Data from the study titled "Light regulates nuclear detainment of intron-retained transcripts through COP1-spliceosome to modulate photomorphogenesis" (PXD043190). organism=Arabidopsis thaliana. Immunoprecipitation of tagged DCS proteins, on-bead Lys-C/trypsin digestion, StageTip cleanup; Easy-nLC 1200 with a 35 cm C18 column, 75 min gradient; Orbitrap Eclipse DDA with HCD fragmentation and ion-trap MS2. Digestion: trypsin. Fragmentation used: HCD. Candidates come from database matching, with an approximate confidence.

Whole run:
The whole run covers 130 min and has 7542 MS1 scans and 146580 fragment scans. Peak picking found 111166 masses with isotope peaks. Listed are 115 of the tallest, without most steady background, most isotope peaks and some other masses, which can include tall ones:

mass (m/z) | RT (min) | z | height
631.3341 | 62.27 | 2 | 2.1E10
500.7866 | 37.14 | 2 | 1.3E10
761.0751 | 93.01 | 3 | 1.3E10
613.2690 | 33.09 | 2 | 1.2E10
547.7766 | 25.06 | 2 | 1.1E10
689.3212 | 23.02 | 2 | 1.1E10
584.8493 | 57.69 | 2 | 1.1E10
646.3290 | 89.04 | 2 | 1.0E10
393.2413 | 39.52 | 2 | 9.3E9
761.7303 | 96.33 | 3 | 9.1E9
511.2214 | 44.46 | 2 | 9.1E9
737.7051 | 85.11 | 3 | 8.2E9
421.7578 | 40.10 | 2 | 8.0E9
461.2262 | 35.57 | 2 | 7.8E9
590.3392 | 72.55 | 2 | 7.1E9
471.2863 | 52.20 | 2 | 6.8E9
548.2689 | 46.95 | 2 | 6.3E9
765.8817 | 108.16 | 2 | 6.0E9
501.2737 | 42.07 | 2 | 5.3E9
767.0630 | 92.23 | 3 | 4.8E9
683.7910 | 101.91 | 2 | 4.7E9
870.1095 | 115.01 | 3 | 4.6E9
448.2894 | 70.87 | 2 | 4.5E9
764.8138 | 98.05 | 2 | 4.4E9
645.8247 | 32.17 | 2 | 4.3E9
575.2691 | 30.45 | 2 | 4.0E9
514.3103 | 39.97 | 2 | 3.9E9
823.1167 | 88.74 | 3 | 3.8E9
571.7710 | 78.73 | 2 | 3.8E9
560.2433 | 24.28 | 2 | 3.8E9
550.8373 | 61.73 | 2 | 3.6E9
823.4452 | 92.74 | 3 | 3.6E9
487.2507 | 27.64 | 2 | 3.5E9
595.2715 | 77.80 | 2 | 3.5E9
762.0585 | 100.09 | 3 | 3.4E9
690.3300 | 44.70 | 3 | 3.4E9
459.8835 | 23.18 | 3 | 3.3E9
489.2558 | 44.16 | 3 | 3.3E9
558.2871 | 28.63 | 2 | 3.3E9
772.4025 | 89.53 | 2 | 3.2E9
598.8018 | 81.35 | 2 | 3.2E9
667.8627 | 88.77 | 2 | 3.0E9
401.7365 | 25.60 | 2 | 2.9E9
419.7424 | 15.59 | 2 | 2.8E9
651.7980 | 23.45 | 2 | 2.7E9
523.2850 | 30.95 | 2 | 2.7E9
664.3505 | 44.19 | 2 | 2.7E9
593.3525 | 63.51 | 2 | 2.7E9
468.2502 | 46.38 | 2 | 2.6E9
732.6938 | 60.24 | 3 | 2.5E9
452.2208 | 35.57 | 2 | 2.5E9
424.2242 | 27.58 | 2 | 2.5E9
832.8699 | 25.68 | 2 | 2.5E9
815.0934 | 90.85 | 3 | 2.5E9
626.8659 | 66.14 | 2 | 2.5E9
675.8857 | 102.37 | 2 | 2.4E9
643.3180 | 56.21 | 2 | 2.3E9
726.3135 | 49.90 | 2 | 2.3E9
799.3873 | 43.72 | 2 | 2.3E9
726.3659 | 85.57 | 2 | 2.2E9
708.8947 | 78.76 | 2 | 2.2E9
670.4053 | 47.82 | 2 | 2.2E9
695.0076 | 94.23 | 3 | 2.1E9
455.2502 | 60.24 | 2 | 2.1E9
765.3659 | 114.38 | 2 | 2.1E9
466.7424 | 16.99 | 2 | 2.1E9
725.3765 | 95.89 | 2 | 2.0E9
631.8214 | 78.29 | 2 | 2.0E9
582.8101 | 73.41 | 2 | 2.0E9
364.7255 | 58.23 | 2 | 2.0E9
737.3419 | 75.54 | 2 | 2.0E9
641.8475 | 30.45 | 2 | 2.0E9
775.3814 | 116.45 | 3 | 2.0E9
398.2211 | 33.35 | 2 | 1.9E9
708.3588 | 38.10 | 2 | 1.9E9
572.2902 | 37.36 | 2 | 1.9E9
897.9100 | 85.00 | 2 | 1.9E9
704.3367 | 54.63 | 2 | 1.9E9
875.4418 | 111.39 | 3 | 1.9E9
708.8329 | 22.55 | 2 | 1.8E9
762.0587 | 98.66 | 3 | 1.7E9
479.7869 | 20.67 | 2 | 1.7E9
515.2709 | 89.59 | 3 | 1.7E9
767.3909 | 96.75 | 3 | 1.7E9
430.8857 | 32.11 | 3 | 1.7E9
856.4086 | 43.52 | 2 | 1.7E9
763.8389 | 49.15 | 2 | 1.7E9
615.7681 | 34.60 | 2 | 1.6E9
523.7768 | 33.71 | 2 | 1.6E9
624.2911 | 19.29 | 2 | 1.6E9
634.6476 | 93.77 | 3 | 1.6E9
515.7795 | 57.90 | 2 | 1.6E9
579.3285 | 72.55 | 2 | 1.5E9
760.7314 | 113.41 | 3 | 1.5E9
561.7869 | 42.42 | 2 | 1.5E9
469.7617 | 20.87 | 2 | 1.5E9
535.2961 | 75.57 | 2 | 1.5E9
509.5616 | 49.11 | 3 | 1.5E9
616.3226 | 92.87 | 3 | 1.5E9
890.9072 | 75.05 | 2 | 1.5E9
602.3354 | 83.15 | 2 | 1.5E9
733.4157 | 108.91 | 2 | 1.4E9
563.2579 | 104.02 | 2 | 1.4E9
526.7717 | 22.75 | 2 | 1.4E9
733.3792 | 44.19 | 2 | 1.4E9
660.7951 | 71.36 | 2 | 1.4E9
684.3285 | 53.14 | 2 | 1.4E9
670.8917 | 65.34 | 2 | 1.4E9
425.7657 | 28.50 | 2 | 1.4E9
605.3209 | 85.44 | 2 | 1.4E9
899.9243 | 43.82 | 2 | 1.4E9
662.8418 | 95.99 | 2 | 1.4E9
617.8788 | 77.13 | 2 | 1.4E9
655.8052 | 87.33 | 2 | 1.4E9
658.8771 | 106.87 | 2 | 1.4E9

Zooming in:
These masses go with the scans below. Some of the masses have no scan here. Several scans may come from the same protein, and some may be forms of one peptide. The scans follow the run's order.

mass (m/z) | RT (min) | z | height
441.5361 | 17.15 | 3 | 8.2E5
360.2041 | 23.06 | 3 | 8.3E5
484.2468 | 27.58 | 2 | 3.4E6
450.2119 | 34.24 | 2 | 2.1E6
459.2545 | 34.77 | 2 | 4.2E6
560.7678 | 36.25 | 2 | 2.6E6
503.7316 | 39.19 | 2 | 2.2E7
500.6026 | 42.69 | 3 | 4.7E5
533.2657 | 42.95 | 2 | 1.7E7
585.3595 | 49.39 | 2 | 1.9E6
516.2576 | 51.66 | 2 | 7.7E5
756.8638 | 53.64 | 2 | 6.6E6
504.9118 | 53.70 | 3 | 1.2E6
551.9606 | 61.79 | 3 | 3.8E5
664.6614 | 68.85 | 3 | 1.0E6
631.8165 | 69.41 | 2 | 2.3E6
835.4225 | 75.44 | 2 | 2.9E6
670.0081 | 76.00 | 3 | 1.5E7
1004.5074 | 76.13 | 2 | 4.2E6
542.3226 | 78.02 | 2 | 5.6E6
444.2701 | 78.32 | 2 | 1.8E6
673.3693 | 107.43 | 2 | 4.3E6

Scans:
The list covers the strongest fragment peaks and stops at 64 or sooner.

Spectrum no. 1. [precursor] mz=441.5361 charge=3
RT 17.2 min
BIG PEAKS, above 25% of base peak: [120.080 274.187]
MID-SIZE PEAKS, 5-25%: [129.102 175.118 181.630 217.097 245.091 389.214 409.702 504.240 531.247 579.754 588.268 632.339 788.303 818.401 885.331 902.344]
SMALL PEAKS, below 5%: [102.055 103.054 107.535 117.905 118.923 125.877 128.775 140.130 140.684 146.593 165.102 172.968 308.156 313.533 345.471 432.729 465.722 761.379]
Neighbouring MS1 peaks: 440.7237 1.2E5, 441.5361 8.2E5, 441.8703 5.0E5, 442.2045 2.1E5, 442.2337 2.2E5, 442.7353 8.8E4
Call: FNGGEGEKDDVR
Match probability: 0.99
Not ruled out: nothing close
Peak identities:
ion	m/z
y(1) +R	175.118
y(2) +V	274.187
y(3) +D	389.214
y(4) +D	504.240
y(5) +K	632.339
y(6) +E	761.379
y(7) +G	818.401
y(7)++	409.702
y(10)++ +GGE	531.247
y(11)++ +N	588.268
y(5)-NH3++	308.156
y(11)-NH3++	579.754
b(2)-NH3	245.091
E immonium	102.055
F immonium	120.080

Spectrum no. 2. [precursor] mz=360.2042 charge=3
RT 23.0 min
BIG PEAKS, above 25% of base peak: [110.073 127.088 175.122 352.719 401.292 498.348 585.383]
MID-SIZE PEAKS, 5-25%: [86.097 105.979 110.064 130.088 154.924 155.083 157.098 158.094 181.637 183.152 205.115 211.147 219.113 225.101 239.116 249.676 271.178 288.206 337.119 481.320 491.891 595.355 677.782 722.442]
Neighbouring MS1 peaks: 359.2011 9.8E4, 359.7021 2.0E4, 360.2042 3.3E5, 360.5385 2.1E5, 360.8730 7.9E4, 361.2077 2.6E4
Call: GPTTHSPLIR
Match probability: 0.99
Not ruled out: nothing close
Peak identities:
ion	m/z
y(1) +R	175.122
y(2) +I	288.206
y(3) +L	401.292
y(4) +P	498.348
y(4)++	249.676
y(5) +S	585.383
y(6) +H	722.442
b(2) +GP	155.083
y(1)-NH3	158.094
y(2)-NH3	271.178
y(4)-NH3	481.320
y(6)-H2O++	352.719
a(2)	127.088
internal PL-CO	183.152
internal PL	211.147
internal HS	225.101
internal TH	239.116
L/I immonium	86.097
H immonium	110.073

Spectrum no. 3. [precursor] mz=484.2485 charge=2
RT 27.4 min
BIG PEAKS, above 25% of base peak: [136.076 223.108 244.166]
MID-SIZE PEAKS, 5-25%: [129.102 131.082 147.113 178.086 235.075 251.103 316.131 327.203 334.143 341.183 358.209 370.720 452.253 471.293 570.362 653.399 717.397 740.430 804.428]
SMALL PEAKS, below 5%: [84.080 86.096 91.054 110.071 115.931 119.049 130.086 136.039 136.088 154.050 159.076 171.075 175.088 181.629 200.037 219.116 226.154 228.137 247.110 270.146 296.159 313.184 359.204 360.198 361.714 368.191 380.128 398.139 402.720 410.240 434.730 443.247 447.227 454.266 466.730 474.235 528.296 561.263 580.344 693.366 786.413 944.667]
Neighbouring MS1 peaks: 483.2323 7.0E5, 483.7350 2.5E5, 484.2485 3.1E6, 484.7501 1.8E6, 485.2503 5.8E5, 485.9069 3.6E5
Call: YSM(ox)VINPK
Match probability: 0.99
Not ruled out: nothing close
Peak identities:
ion	m/z
y(1) +K	147.113
y(2) +P	244.166
y(3) +N	358.209
y(4) +I	471.293
y(5) +V	570.362
y(6) +M(ox)	717.397
y(6)++	359.204
y(7) +S	804.428
y(7)++	402.720
b(2) +YS	251.103
b(3) +M(ox)	398.139
y(1)-H2O	129.102
y(1)-NH3	130.086
y(2)-H2O	226.154
y(3)-NH3	341.183
y(4)-NH3	454.266
y(6)-CH4SO	653.399
y(6)-CH4SO++	327.203
y(7)-CH4SO	740.430
y(7)-H2O	786.413
y(7)-CH4SO++	370.720
b(3)-H2O	380.128
a(2)	223.108
precursor-CH4SO++	452.253
internal M(ox)V-CO	219.116
internal SM(ox)	235.075
internal M(ox)V	247.110
internal SM(ox)V-H2O	316.131
internal SM(ox)V	334.143
internal M(ox)VI	360.198
internal SM(ox)VI	447.227
internal M(ox)VIN	474.235
K-NH3 immonium	84.080
L/I immonium	86.096
Y immonium	136.076

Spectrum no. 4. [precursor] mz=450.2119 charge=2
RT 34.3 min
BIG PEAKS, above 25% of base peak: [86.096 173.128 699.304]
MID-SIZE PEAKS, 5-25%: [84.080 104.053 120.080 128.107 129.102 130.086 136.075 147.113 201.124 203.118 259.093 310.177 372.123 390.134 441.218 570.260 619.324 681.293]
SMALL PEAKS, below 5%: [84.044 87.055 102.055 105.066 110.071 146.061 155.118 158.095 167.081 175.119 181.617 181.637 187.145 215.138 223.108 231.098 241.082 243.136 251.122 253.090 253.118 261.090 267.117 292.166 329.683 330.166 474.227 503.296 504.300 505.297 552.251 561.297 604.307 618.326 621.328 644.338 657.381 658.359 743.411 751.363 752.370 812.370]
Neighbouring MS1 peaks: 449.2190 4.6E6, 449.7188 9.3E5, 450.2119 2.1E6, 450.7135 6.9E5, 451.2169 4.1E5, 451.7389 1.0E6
Call: SIEEMYK
Match probability: 0.99
Not ruled out: nothing close
Peak identities:
ion	m/z
y(1) +K	147.113
y(2) +Y	310.177
y(3) +M	441.218
y(4) +E	570.260
y(5) +E	699.304
b(2) +SI	201.124
b(3) +E	330.166
y(1)-H2O	129.102
y(1)-NH3	130.086
y(2)-H2O	292.166
y(4)-H2O	552.251
y(5)-H2O	681.293
a(2)	173.128
internal IE-CO	215.138
internal EE-CO	231.098
internal EE-H2O	241.082
internal IE	243.136
internal EE	259.093
internal EM	261.090
internal EEM-H2O	372.123
internal EEM	390.134
E-H2O immonium	84.044
K-NH3 immonium	84.080
L/I immonium	86.096
E immonium	102.055
M immonium	104.053
Y immonium	136.075

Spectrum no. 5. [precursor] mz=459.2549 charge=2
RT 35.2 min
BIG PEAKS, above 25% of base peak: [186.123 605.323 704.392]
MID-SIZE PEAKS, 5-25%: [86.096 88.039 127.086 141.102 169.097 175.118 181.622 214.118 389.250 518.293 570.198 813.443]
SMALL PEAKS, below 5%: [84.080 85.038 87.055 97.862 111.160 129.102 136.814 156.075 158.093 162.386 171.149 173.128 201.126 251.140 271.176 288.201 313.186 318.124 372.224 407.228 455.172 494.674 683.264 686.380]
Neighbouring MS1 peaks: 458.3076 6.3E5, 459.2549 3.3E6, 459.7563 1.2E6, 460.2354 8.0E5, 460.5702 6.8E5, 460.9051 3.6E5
Call: NVVSETLR
Match probability: 0.99
Not ruled out: nothing close
Peak identities:
ion	m/z
y(1) +R	175.118
y(2) +L	288.201
y(3) +T	389.250
y(4) +E	518.293
y(5) +S	605.323
y(6) +V	704.392
b(2) +NV	214.118
b(3) +V	313.186
y(1)-NH3	158.093
y(2)-NH3	271.176
y(3)-NH3	372.224
y(6)-H2O	686.380
a(1)	87.055
a(2)	186.123
L/I immonium	86.096

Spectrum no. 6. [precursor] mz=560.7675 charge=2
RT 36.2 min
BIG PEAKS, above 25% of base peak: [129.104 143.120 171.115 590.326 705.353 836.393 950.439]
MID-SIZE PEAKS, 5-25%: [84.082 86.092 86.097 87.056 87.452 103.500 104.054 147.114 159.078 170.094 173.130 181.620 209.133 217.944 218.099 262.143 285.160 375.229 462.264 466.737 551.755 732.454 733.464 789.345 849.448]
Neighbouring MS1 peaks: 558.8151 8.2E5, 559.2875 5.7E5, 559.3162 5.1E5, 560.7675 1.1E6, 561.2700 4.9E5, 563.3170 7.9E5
Call: AVNMDGASLDK
Match probability: 0.99
Not ruled out: nothing close
Peak identities:
ion	m/z
y(1) +K	147.114
y(2) +D	262.143
y(3) +L	375.229
y(4) +S	462.264
y(6) +GA	590.326
y(7) +D	705.353
y(8) +M	836.393
y(9) +N	950.439
b(2) +AV	171.115
b(3) +N	285.160
y(1)-H2O	129.104
a(2)	143.120
internal AS	159.078
K-NH3 immonium	84.082
L/I immonium	86.097
N immonium	87.056
M immonium	104.054

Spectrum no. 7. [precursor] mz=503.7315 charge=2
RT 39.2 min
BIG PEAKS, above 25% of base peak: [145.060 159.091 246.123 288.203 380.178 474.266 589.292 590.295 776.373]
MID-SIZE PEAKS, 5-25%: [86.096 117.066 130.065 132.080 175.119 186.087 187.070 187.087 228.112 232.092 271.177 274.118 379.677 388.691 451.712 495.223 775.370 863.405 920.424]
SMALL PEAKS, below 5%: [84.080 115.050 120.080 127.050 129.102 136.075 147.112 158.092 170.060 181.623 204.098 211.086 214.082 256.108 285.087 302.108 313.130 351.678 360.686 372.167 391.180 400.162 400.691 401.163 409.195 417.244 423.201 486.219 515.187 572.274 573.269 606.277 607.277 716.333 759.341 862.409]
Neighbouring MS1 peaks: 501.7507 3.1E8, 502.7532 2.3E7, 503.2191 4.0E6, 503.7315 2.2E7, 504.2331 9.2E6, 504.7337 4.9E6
Call: SGSWDGELR
Match probability: 0.99
Not ruled out: nothing close
Peak identities:
ion	m/z
y(1) +R	175.119
y(2) +L	288.203
y(3) +E	417.244
y(4) +G	474.266
y(5) +D	589.292
y(6) +W	775.370
y(7) +S	862.409
b(2) +SG	145.060
b(3) +S	232.092
y(1)-NH3	158.092
y(2)-NH3	271.177
y(6)-NH3++	379.677
b(2)-H2O	127.050
b(3)-H2O	214.082
b(4)-H2O	400.162
b(5)-H2O	515.187
a(2)	117.066
a(3)	204.098
precursor-NH3++	495.223
internal GE	187.070
internal SW-CO	246.123
internal SW-H2O	256.108
internal SW	274.118
L/I immonium	86.096
W immonium	159.091

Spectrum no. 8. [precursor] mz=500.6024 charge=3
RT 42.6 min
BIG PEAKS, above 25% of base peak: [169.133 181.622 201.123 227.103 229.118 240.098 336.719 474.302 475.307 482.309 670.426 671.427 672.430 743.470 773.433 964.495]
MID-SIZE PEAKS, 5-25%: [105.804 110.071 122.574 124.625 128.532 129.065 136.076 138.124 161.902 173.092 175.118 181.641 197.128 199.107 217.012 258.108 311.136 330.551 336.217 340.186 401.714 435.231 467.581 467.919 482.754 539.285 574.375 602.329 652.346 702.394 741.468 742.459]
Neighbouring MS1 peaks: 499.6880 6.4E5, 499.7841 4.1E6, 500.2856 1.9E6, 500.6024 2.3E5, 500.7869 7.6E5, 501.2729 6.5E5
Call: VPPELPQHDAIQR
Match probability: 0.90
Not ruled out: nothing close
Peak identities:
ion	m/z
y(1) +R	175.118
y(5)	602.329
y(8) +PQH	964.495
y(8)++	482.754
y(9)++ +L	539.285
y(11)++ +PE	652.346
y(11)+++	435.231
y(12)+++ +P	467.581
b(2) +VP	197.128
a(2)	169.133
H immonium	110.071
y(12)+++ 13C	467.919

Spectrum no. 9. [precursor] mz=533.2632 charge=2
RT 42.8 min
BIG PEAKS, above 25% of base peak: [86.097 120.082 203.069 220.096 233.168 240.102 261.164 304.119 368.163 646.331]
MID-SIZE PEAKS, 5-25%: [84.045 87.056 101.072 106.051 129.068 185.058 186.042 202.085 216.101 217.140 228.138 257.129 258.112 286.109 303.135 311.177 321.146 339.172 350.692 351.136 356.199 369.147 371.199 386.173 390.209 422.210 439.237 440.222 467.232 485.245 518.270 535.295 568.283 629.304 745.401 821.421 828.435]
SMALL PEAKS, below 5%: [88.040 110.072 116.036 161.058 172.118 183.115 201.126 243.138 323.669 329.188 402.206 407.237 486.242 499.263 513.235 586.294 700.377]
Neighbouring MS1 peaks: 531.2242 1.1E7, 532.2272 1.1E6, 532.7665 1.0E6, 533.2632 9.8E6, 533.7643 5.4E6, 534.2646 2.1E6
Call: FIEQQVTNS
Match probability: 0.99
Not ruled out: nothing close
Peak identities:
ion	m/z
y(1) +S	106.051
y(2) +N	220.096
y(3) +T	321.146
b(2) +FI	261.164
b(3) +E	390.209
b(4) +Q	518.270
b(5) +Q	646.331
b(6) +V	745.401
y(1)-H2O	88.040
y(2)-H2O	202.085
y(2)-NH3	203.069
y(3)-H2O	303.135
y(3)-NH3	304.119
y(4)-H2O	402.206
b(5)-NH3	629.304
b(7)-H2O	828.435
a(2)	233.168
internal VT-H2O	183.115
internal VT	201.126
internal TN	216.101
internal QV	228.138
internal EQ-H2O	240.102
internal IE	243.138
internal QQ	257.129
internal EQ	258.112
internal QVT-H2O	311.177
internal QVT	329.188
internal QQV	356.199
internal EQQ-H2O	368.163
internal IEQ	371.199
internal EQQ	386.173
internal EQQV	485.245
internal IEQQ	499.263
E-H2O immonium	84.045
L/I immonium	86.097
N immonium	87.056
Q immonium	101.072
F immonium	120.082

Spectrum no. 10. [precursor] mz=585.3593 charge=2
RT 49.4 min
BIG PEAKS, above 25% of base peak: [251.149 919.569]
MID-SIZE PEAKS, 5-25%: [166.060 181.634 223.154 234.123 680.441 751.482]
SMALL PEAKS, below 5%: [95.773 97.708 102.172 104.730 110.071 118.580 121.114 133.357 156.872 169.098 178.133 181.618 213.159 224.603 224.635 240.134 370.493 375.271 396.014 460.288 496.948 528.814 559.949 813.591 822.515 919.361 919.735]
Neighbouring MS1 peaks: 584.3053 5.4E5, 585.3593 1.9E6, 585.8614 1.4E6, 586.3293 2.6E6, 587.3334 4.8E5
Call: LHPAAPVLVPR
Match probability: 0.99
Not ruled out: nothing close
Peak identities:
ion	m/z
y(6)	680.441
y(7) +A	751.482
y(8) +A	822.515
y(9) +P	919.569
y(9)++	460.288
y(10)++ +H	528.814
b(2) +LH	251.149
a(2)	223.154
internal PA	169.098
internal VL	213.159
internal PAA	240.134
H immonium	110.071

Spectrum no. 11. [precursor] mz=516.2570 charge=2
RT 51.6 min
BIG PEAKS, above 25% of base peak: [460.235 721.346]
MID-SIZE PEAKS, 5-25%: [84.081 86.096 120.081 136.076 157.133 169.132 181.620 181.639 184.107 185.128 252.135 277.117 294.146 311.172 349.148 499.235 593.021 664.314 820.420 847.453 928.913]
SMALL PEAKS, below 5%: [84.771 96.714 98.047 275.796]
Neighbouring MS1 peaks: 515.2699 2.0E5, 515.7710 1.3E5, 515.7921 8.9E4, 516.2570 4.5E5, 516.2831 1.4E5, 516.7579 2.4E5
Call: NPVGGFPMGR
Match probability: 0.90
Not ruled out: nothing close
Peak identities:
ion	m/z
y(4)	460.235
y(7) +GGF	721.346
y(8) +V	820.420
b(3) +NPV	311.172
b(3)-NH3	294.146
a(2)	184.107
F immonium	120.081

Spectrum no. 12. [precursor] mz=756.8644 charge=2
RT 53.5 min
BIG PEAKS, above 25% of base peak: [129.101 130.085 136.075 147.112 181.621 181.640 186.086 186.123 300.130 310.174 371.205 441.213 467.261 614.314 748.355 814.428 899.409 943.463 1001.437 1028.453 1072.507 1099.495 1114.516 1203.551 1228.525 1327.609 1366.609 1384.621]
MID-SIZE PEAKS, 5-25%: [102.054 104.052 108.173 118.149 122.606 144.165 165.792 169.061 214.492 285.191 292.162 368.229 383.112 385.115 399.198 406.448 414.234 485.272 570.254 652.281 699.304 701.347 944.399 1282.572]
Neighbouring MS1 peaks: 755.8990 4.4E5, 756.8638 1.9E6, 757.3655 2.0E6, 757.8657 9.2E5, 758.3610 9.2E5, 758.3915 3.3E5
Compared with scan 4, this peptide measures about 613.31 Da heavier. Recurring here: that scan's y(1), y(2), y(3), y(4) and y(5). Shifted by that mass: that scan's b(2) to 814.428 (b(8) here), b(3) to 943.463 (b(9) here).
Call: KGVEAESIEEMYK
Match probability: 0.99
Not ruled out: nothing close
Peak identities:
ion	m/z
y(1) +K	147.112
y(2) +Y	310.174
y(3) +M	441.213
y(4) +E	570.254
y(5) +E	699.304
y(7) +SI	899.409
y(8) +E	1028.453
y(9) +A	1099.495
y(10) +E	1228.525
y(11) +V	1327.609
y(12) +G	1384.621
b(2) +KG	186.123
b(3) +V	285.191
b(4) +E	414.234
b(5) +A	485.272
b(6) +E	614.314
b(7) +S	701.347
b(8) +I	814.428
b(9) +E	943.463
b(10) +E	1072.507
b(11) +M	1203.551
b(12) +Y	1366.609
y(1)-H2O	129.101
y(1)-NH3	130.085
y(2)-H2O	292.162
b(5)-H2O	467.261
b(8)-NH3++	399.198
precursor-NH3++	748.355
E immonium	102.054
M immonium	104.052
Y immonium	136.075

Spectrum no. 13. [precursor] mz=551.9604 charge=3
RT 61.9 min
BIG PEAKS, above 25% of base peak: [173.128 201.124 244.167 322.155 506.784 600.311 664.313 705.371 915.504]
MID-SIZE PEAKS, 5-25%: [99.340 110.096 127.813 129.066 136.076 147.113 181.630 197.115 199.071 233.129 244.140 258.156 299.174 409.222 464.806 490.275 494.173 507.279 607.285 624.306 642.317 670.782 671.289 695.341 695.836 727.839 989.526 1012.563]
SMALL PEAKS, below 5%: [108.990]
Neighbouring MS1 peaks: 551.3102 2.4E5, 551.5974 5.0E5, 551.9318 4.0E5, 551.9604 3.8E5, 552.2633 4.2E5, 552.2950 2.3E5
Call: QAVQSQPPINTPAFR
Match probability: 0.90
Not ruled out: nothing close
Peak identities:
ion	m/z
y(3)++ +AFR	197.115
y(4) +P	490.275
y(6) +NT	705.371
y(8) +PI	915.504
y(9) +P	1012.563
y(9)++	506.784
b(3) +QAV	299.174
b(6) +QSQ	642.317
b(4)-H2O	409.222
b(6)-H2O	624.306

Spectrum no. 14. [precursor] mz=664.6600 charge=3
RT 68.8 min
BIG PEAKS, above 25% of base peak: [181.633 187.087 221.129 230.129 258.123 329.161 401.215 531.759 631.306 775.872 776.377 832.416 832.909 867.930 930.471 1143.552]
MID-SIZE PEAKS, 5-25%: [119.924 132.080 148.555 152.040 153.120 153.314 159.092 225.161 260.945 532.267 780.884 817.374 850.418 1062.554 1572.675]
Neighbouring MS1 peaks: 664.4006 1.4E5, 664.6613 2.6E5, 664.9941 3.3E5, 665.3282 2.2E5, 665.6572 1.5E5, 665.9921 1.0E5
Call: AWAIHRDPDLWTEPER
Match probability: 0.99
Not ruled out: nothing close
Peak identities:
ion	m/z
y(3) +PER	401.215
y(5) +TE	631.306
y(6) +W	817.374
y(7) +L	930.471
y(12)++	775.872
y(13)++ +I	832.416
y(14)++ +A	867.930
b(2) +AW	258.123
b(3) +A	329.161
b(9)++	531.759
a(2)	230.129
W immonium	159.092
y(12)++ 13C	776.377

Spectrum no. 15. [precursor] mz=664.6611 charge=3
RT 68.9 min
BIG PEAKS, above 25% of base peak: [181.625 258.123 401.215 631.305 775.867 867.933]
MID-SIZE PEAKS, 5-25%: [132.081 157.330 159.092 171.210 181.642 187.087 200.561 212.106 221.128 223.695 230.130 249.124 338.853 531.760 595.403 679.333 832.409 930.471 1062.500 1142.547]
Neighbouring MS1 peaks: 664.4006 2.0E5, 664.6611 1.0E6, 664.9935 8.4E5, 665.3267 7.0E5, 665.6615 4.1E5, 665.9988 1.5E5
The same precursor as scan 14 and at about the same time. Recurring here: that scan's b(2), b(9)++, y(3), y(5), y(7), y(12)++, y(13)++ and y(14)++.
Call: AWAIHRDPDLWTEPER
Match probability: 0.90
Not ruled out: nothing close
Peak identities:
ion	m/z
y(3) +PER	401.215
y(5) +TE	631.305
y(7) +LW	930.471
y(9) +PD	1142.547
y(12)++ +HRD	775.867
y(13)++ +I	832.409
y(14)++ +A	867.933
b(2) +AW	258.123
b(9)	1062.500
b(9)++	531.760
a(2)	230.130
W immonium	159.092

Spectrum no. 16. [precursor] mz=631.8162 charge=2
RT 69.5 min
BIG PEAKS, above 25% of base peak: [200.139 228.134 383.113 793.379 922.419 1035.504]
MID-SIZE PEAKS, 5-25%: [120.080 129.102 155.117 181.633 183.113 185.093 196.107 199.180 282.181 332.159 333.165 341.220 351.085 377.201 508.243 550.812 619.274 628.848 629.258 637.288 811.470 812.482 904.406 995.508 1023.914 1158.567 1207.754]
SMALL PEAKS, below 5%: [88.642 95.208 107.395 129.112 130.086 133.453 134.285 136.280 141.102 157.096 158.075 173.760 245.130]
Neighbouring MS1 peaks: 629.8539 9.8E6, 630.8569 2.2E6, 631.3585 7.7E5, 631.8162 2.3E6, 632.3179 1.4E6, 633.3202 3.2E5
Call: NLLEGVEMTEK
Match probability: 0.99
Not ruled out: nothing close
Peak identities:
ion	m/z
y(3) +TEK	377.201
y(4) +M	508.243
y(5) +E	637.288
y(7) +GV	793.379
y(8) +E	922.419
y(9) +L	1035.504
b(2) +NL	228.134
b(3) +L	341.220
y(1)-H2O	129.102
y(1)-NH3	130.086
y(5)-H2O	619.274
y(8)-H2O	904.406
a(2)	200.139
internal GV	157.096

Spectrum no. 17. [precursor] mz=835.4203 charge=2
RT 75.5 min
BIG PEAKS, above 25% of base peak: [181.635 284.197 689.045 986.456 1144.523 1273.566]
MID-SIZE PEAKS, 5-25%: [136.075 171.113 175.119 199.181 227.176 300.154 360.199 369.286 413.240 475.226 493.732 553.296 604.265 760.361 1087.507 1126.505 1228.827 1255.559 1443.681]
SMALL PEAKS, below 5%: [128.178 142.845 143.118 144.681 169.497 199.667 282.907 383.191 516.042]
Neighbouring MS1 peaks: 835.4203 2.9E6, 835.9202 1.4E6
Call: ILGLEGTPEGVEDQGR
Match probability: 0.99
Not ruled out: nothing close
Peak identities:
ion	m/z
y(1) +R	175.119
y(3) +QG	360.199
y(4) +D	475.226
y(5) +E	604.265
y(7) +GV	760.361
y(9) +PE	986.456
y(9)++	493.732
y(10) +T	1087.507
y(11) +G	1144.523
y(12) +E	1273.566
y(14) +GL	1443.681
b(2) +IL	227.176
b(3) +G	284.197
y(11)-H2O	1126.505
y(12)-H2O	1255.559
a(2)	199.181
internal LG-CO	143.118
internal LG	171.113
internal GLE	300.154
internal PEGV	383.191
internal LGLE	413.240

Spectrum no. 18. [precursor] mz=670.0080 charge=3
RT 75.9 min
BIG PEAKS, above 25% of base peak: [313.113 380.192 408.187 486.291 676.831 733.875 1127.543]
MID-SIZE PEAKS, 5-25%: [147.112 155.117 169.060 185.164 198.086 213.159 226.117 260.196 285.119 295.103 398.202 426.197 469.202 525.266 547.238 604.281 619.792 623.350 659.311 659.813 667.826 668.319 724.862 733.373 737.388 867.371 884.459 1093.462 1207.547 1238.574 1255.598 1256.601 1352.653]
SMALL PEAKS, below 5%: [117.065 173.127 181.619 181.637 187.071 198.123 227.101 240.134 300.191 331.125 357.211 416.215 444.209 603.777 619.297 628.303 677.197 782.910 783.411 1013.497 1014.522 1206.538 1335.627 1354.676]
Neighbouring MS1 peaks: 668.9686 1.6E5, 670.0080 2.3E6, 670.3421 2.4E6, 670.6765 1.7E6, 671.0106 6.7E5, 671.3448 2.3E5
Call: EGGSIVLPQNEFNHPELK
Match probability: 0.99
Not ruled out: nothing close
Peak identities:
ion	m/z
y(1) +K	147.112
y(2) +L	260.196
y(4) +PE	486.291
y(5) +H	623.350
y(6) +N	737.388
y(7) +F	884.459
y(8) +E	1013.497
y(9) +N	1127.543
y(10) +Q	1255.598
y(10)++	628.303
y(11) +P	1352.653
y(11)++	676.831
y(12)++ +L	733.373
y(13)++ +V	782.910
b(2) +EG	187.071
b(4) +GS	331.125
b(5) +I	444.209
y(10)-NH3	1238.574
y(10)-H2O++	619.297
y(10)-NH3++	619.792
y(11)-NH3	1335.627
y(11)-H2O++	667.826
y(11)-NH3++	668.319
y(12)-NH3++	724.862
b(2)-H2O	169.060
b(4)-H2O	313.113
b(5)-H2O	426.197
b(6)-H2O	525.266
a(5)	416.215
internal IV-CO	185.164
internal PQ-CO	198.123
internal IV	213.159
internal PQ	226.117
internal PE	227.101
internal SIV	300.191
internal GSIV	357.211
internal PQNE	469.202
y(12)++ 13C	733.875
y(13)++ 13C	783.411
y(10) 13C	1256.601

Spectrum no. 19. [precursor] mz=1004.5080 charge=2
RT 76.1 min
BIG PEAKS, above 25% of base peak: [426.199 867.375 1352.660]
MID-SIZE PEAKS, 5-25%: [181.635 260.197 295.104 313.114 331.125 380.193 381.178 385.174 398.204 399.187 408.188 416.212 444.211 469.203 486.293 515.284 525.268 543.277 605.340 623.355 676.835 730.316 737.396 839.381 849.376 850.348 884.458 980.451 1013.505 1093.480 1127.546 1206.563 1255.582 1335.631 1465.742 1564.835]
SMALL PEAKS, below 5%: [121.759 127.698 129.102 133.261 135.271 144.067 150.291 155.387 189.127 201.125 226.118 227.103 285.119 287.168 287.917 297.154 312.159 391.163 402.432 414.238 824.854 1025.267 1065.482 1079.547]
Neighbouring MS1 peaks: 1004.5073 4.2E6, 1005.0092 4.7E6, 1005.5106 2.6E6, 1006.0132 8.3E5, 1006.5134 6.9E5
Same neutral mass as scan 18, in a different charge state and at about the same time. Shared peaks include scan 18's y(4), y(5), y(6), y(7), y(8), y(9), y(11) and y(11)++.
Call: EGGSIVLPQNEFNHPELK
Match probability: 0.99
Not ruled out: nothing close
Peak identities:
ion	m/z
y(2) +LK	260.197
y(4) +PE	486.293
y(5) +H	623.355
y(6) +N	737.396
y(7) +F	884.458
y(8) +E	1013.505
y(9) +N	1127.546
y(11) +PQ	1352.660
y(11)++	676.835
y(12) +L	1465.742
y(13) +V	1564.835
b(4)	331.125
b(5) +I	444.211
b(6) +V	543.277
y(1)-H2O	129.102
y(5)-H2O	605.340
y(11)-NH3	1335.631
b(4)-H2O	313.114
b(5)-H2O	426.199
b(6)-H2O	525.268
a(5)	416.212
a(6)	515.284
internal SI	201.125
internal PQ	226.118
internal PE	227.103
internal NEF	391.163
internal PQNE	469.203
internal PQNEFN	730.316

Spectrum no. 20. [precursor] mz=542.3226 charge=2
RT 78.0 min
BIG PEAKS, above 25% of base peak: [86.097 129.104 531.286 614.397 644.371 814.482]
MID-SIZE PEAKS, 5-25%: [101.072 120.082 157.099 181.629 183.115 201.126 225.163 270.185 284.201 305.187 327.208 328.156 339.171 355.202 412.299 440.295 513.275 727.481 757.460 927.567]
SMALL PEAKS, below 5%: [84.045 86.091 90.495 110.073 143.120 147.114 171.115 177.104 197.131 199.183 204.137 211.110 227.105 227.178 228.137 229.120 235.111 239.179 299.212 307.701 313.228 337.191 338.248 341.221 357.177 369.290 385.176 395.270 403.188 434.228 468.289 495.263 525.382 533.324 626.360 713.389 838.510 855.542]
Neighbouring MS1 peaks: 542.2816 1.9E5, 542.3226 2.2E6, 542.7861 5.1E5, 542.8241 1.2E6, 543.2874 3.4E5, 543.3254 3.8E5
Call: no confident match

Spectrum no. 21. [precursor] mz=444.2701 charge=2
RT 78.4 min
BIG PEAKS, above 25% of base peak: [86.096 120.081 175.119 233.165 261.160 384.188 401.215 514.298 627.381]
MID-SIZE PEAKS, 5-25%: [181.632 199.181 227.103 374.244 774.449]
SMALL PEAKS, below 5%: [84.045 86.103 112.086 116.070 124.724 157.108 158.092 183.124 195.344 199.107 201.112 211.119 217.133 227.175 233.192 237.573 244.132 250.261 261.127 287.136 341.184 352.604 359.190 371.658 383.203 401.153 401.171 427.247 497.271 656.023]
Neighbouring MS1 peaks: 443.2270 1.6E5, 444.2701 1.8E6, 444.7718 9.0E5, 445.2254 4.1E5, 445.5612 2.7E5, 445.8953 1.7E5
Call: LFLIPER
Match probability: 0.99
Not ruled out: nothing close
Peak identities:
ion	m/z
y(1) +R	175.119
y(3) +PE	401.215
y(4) +I	514.298
y(5) +L	627.381
y(6) +F	774.449
b(2) +LF	261.160
b(3) +L	374.244
y(1)-H2O	157.108
y(1)-NH3	158.092
y(2)-NH3	287.136
y(3)-H2O	383.203
y(3)-NH3	384.188
y(4)-NH3	497.271
a(2)	233.165
internal PE-CO	199.107
internal LI-CO	199.181
internal PE	227.103
internal LI	227.175
E-H2O immonium	84.045
L/I immonium	86.096
R-NH3 immonium	112.086
F immonium	120.081

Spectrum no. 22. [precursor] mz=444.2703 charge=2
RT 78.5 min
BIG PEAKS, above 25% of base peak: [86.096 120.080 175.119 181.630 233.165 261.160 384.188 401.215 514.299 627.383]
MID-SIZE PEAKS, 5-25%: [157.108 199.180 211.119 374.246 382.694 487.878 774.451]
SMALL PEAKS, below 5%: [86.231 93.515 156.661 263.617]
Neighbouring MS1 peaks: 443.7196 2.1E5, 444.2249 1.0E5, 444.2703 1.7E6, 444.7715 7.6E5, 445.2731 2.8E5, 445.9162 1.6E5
Same precursor as scan 21 and at about the same time. Shared peaks include that scan's b(2), b(3), y(1), y(3), y(4), y(5) and y(6).
Call: LFLIPER
Match probability: 0.99
Not ruled out: nothing close
Peak identities:
ion	m/z
y(1) +R	175.119
y(3) +PE	401.215
y(4) +I	514.299
y(5) +L	627.383
y(6) +F	774.451
b(2) +LF	261.160
b(3) +L	374.246
y(1)-H2O	157.108
y(3)-NH3	384.188
a(2)	233.165
L/I immonium	86.096
F immonium	120.080

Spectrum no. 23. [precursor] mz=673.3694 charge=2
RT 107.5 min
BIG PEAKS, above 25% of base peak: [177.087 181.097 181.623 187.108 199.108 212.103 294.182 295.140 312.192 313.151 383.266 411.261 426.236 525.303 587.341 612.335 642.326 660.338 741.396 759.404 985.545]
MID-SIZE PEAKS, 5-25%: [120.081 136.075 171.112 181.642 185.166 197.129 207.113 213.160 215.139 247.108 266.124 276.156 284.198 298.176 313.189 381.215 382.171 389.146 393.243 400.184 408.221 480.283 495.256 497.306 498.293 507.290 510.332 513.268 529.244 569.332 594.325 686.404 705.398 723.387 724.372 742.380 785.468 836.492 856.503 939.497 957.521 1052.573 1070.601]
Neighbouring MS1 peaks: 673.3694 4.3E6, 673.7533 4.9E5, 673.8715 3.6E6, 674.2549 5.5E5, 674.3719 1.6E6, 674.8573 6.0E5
Call: FSPNTLVPTIVSA
Match probability: 0.85
Not ruled out: something else (0.15)
Peak identities:
ion	m/z
y(2) +SA	177.087
y(3) +V	276.156
y(6) +PTI	587.341
y(7) +V	686.404
b(6)	660.338
b(7) +V	759.404
b(9) +PT	957.521
b(10) +I	1070.601
y(6)-H2O	569.332
b(5)-H2O	529.244
b(6)-H2O	642.326
b(7)-H2O	741.396
b(7)-NH3	742.380
b(9)-H2O	939.497
b(10)-H2O	1052.573
a(2)	207.113
internal PTI-H2O	294.182
internal PNT-H2O	295.140
internal VPT	298.176
internal PTI	312.192
internal PNT	313.151
internal SPNT	400.184
internal TLVP	411.261
internal PNTL	426.236
internal PTIVS	498.293
internal PNTLV	525.303
F immonium	120.081

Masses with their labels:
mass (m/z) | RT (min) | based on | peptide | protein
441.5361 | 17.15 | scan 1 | FNGGEGEKDDVR | CYP81F4
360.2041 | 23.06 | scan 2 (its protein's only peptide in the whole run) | GPTTHSPLIR | RWA2 (rests on one peptide)
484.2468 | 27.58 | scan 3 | YSM(ox)VINPK | MPC4
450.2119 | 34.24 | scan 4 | SIEEMYK | RPL5B
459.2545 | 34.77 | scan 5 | NVVSETLR | CYP81F4
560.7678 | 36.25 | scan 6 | AVNMDGASLDK | TIF3K1
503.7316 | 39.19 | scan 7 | SGSWDGELR | RACK1C (or a close relative)
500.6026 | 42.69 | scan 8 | VPPELPQHDAIQR | TPS1
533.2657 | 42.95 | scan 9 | FIEQQVTNS | TIF3K1
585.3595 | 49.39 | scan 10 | LHPAAPVLVPR | CYP81F4
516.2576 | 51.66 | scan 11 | NPVGGFPMGR | SEC23B
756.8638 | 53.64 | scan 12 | KGVEAESIEEMYK | RPL5B
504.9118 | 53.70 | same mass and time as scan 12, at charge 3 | KGVEAESIEEMYK | RPL5B
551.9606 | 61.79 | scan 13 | QAVQSQPPINTPAFR | PRA1B1
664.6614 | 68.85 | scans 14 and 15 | AWAIHRDPDLWTEPER | CYP81F4
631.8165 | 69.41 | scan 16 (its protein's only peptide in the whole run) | NLLEGVEMTEK | Mge1 (rests on one peptide)
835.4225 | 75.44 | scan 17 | ILGLEGTPEGVEDQGR | TPS1
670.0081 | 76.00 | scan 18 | EGGSIVLPQNEFNHPELK | TIF3K1
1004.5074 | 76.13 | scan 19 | EGGSIVLPQNEFNHPELK | TIF3K1
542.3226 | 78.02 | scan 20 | unknown | -
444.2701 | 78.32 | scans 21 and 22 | LFLIPER | TIF3K1
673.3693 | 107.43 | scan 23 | FSPNTLVPTIVSA | RACK1C (or a close relative)

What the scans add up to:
- Scans 1, 5, 10, 14 and 15: 4 peptides of Cytochrome P450 81F4 (CYP81F4, Q9SZU1). These scans cover residues 350-368, 391-406 and 412-423 of its 501 residues.
- Scans 4 and 12: 2 peptides of Large ribosomal subunit protein uL18y (RPL5B, P49227). These scans cover residues 228-240 of its 301 residues.
- Scans 6, 9, 18, 19, 21 and 22: 4 peptides of Eukaryotic translation initiation factor 3 subunit K (TIF3K1, Q9SZA3). These scans cover residues 88-94, 163-182 and 189-206 of its 226 residues.
- Scans 7 and 23: 2 peptides of Small ribosomal subunit protein RACK1x (RACK1C, Q9LV28). These scans cover residues 80-88 and 157-169 of its 326 residues. Each could also come from a close relative.
- Scans 8 and 17: 2 peptides of Alpha,alpha-trehalose-phosphate synthase [UDP-forming] 1 (TPS1, Q9SYM4). These scans cover residues 307-322 and 571-583 of its 942 residues.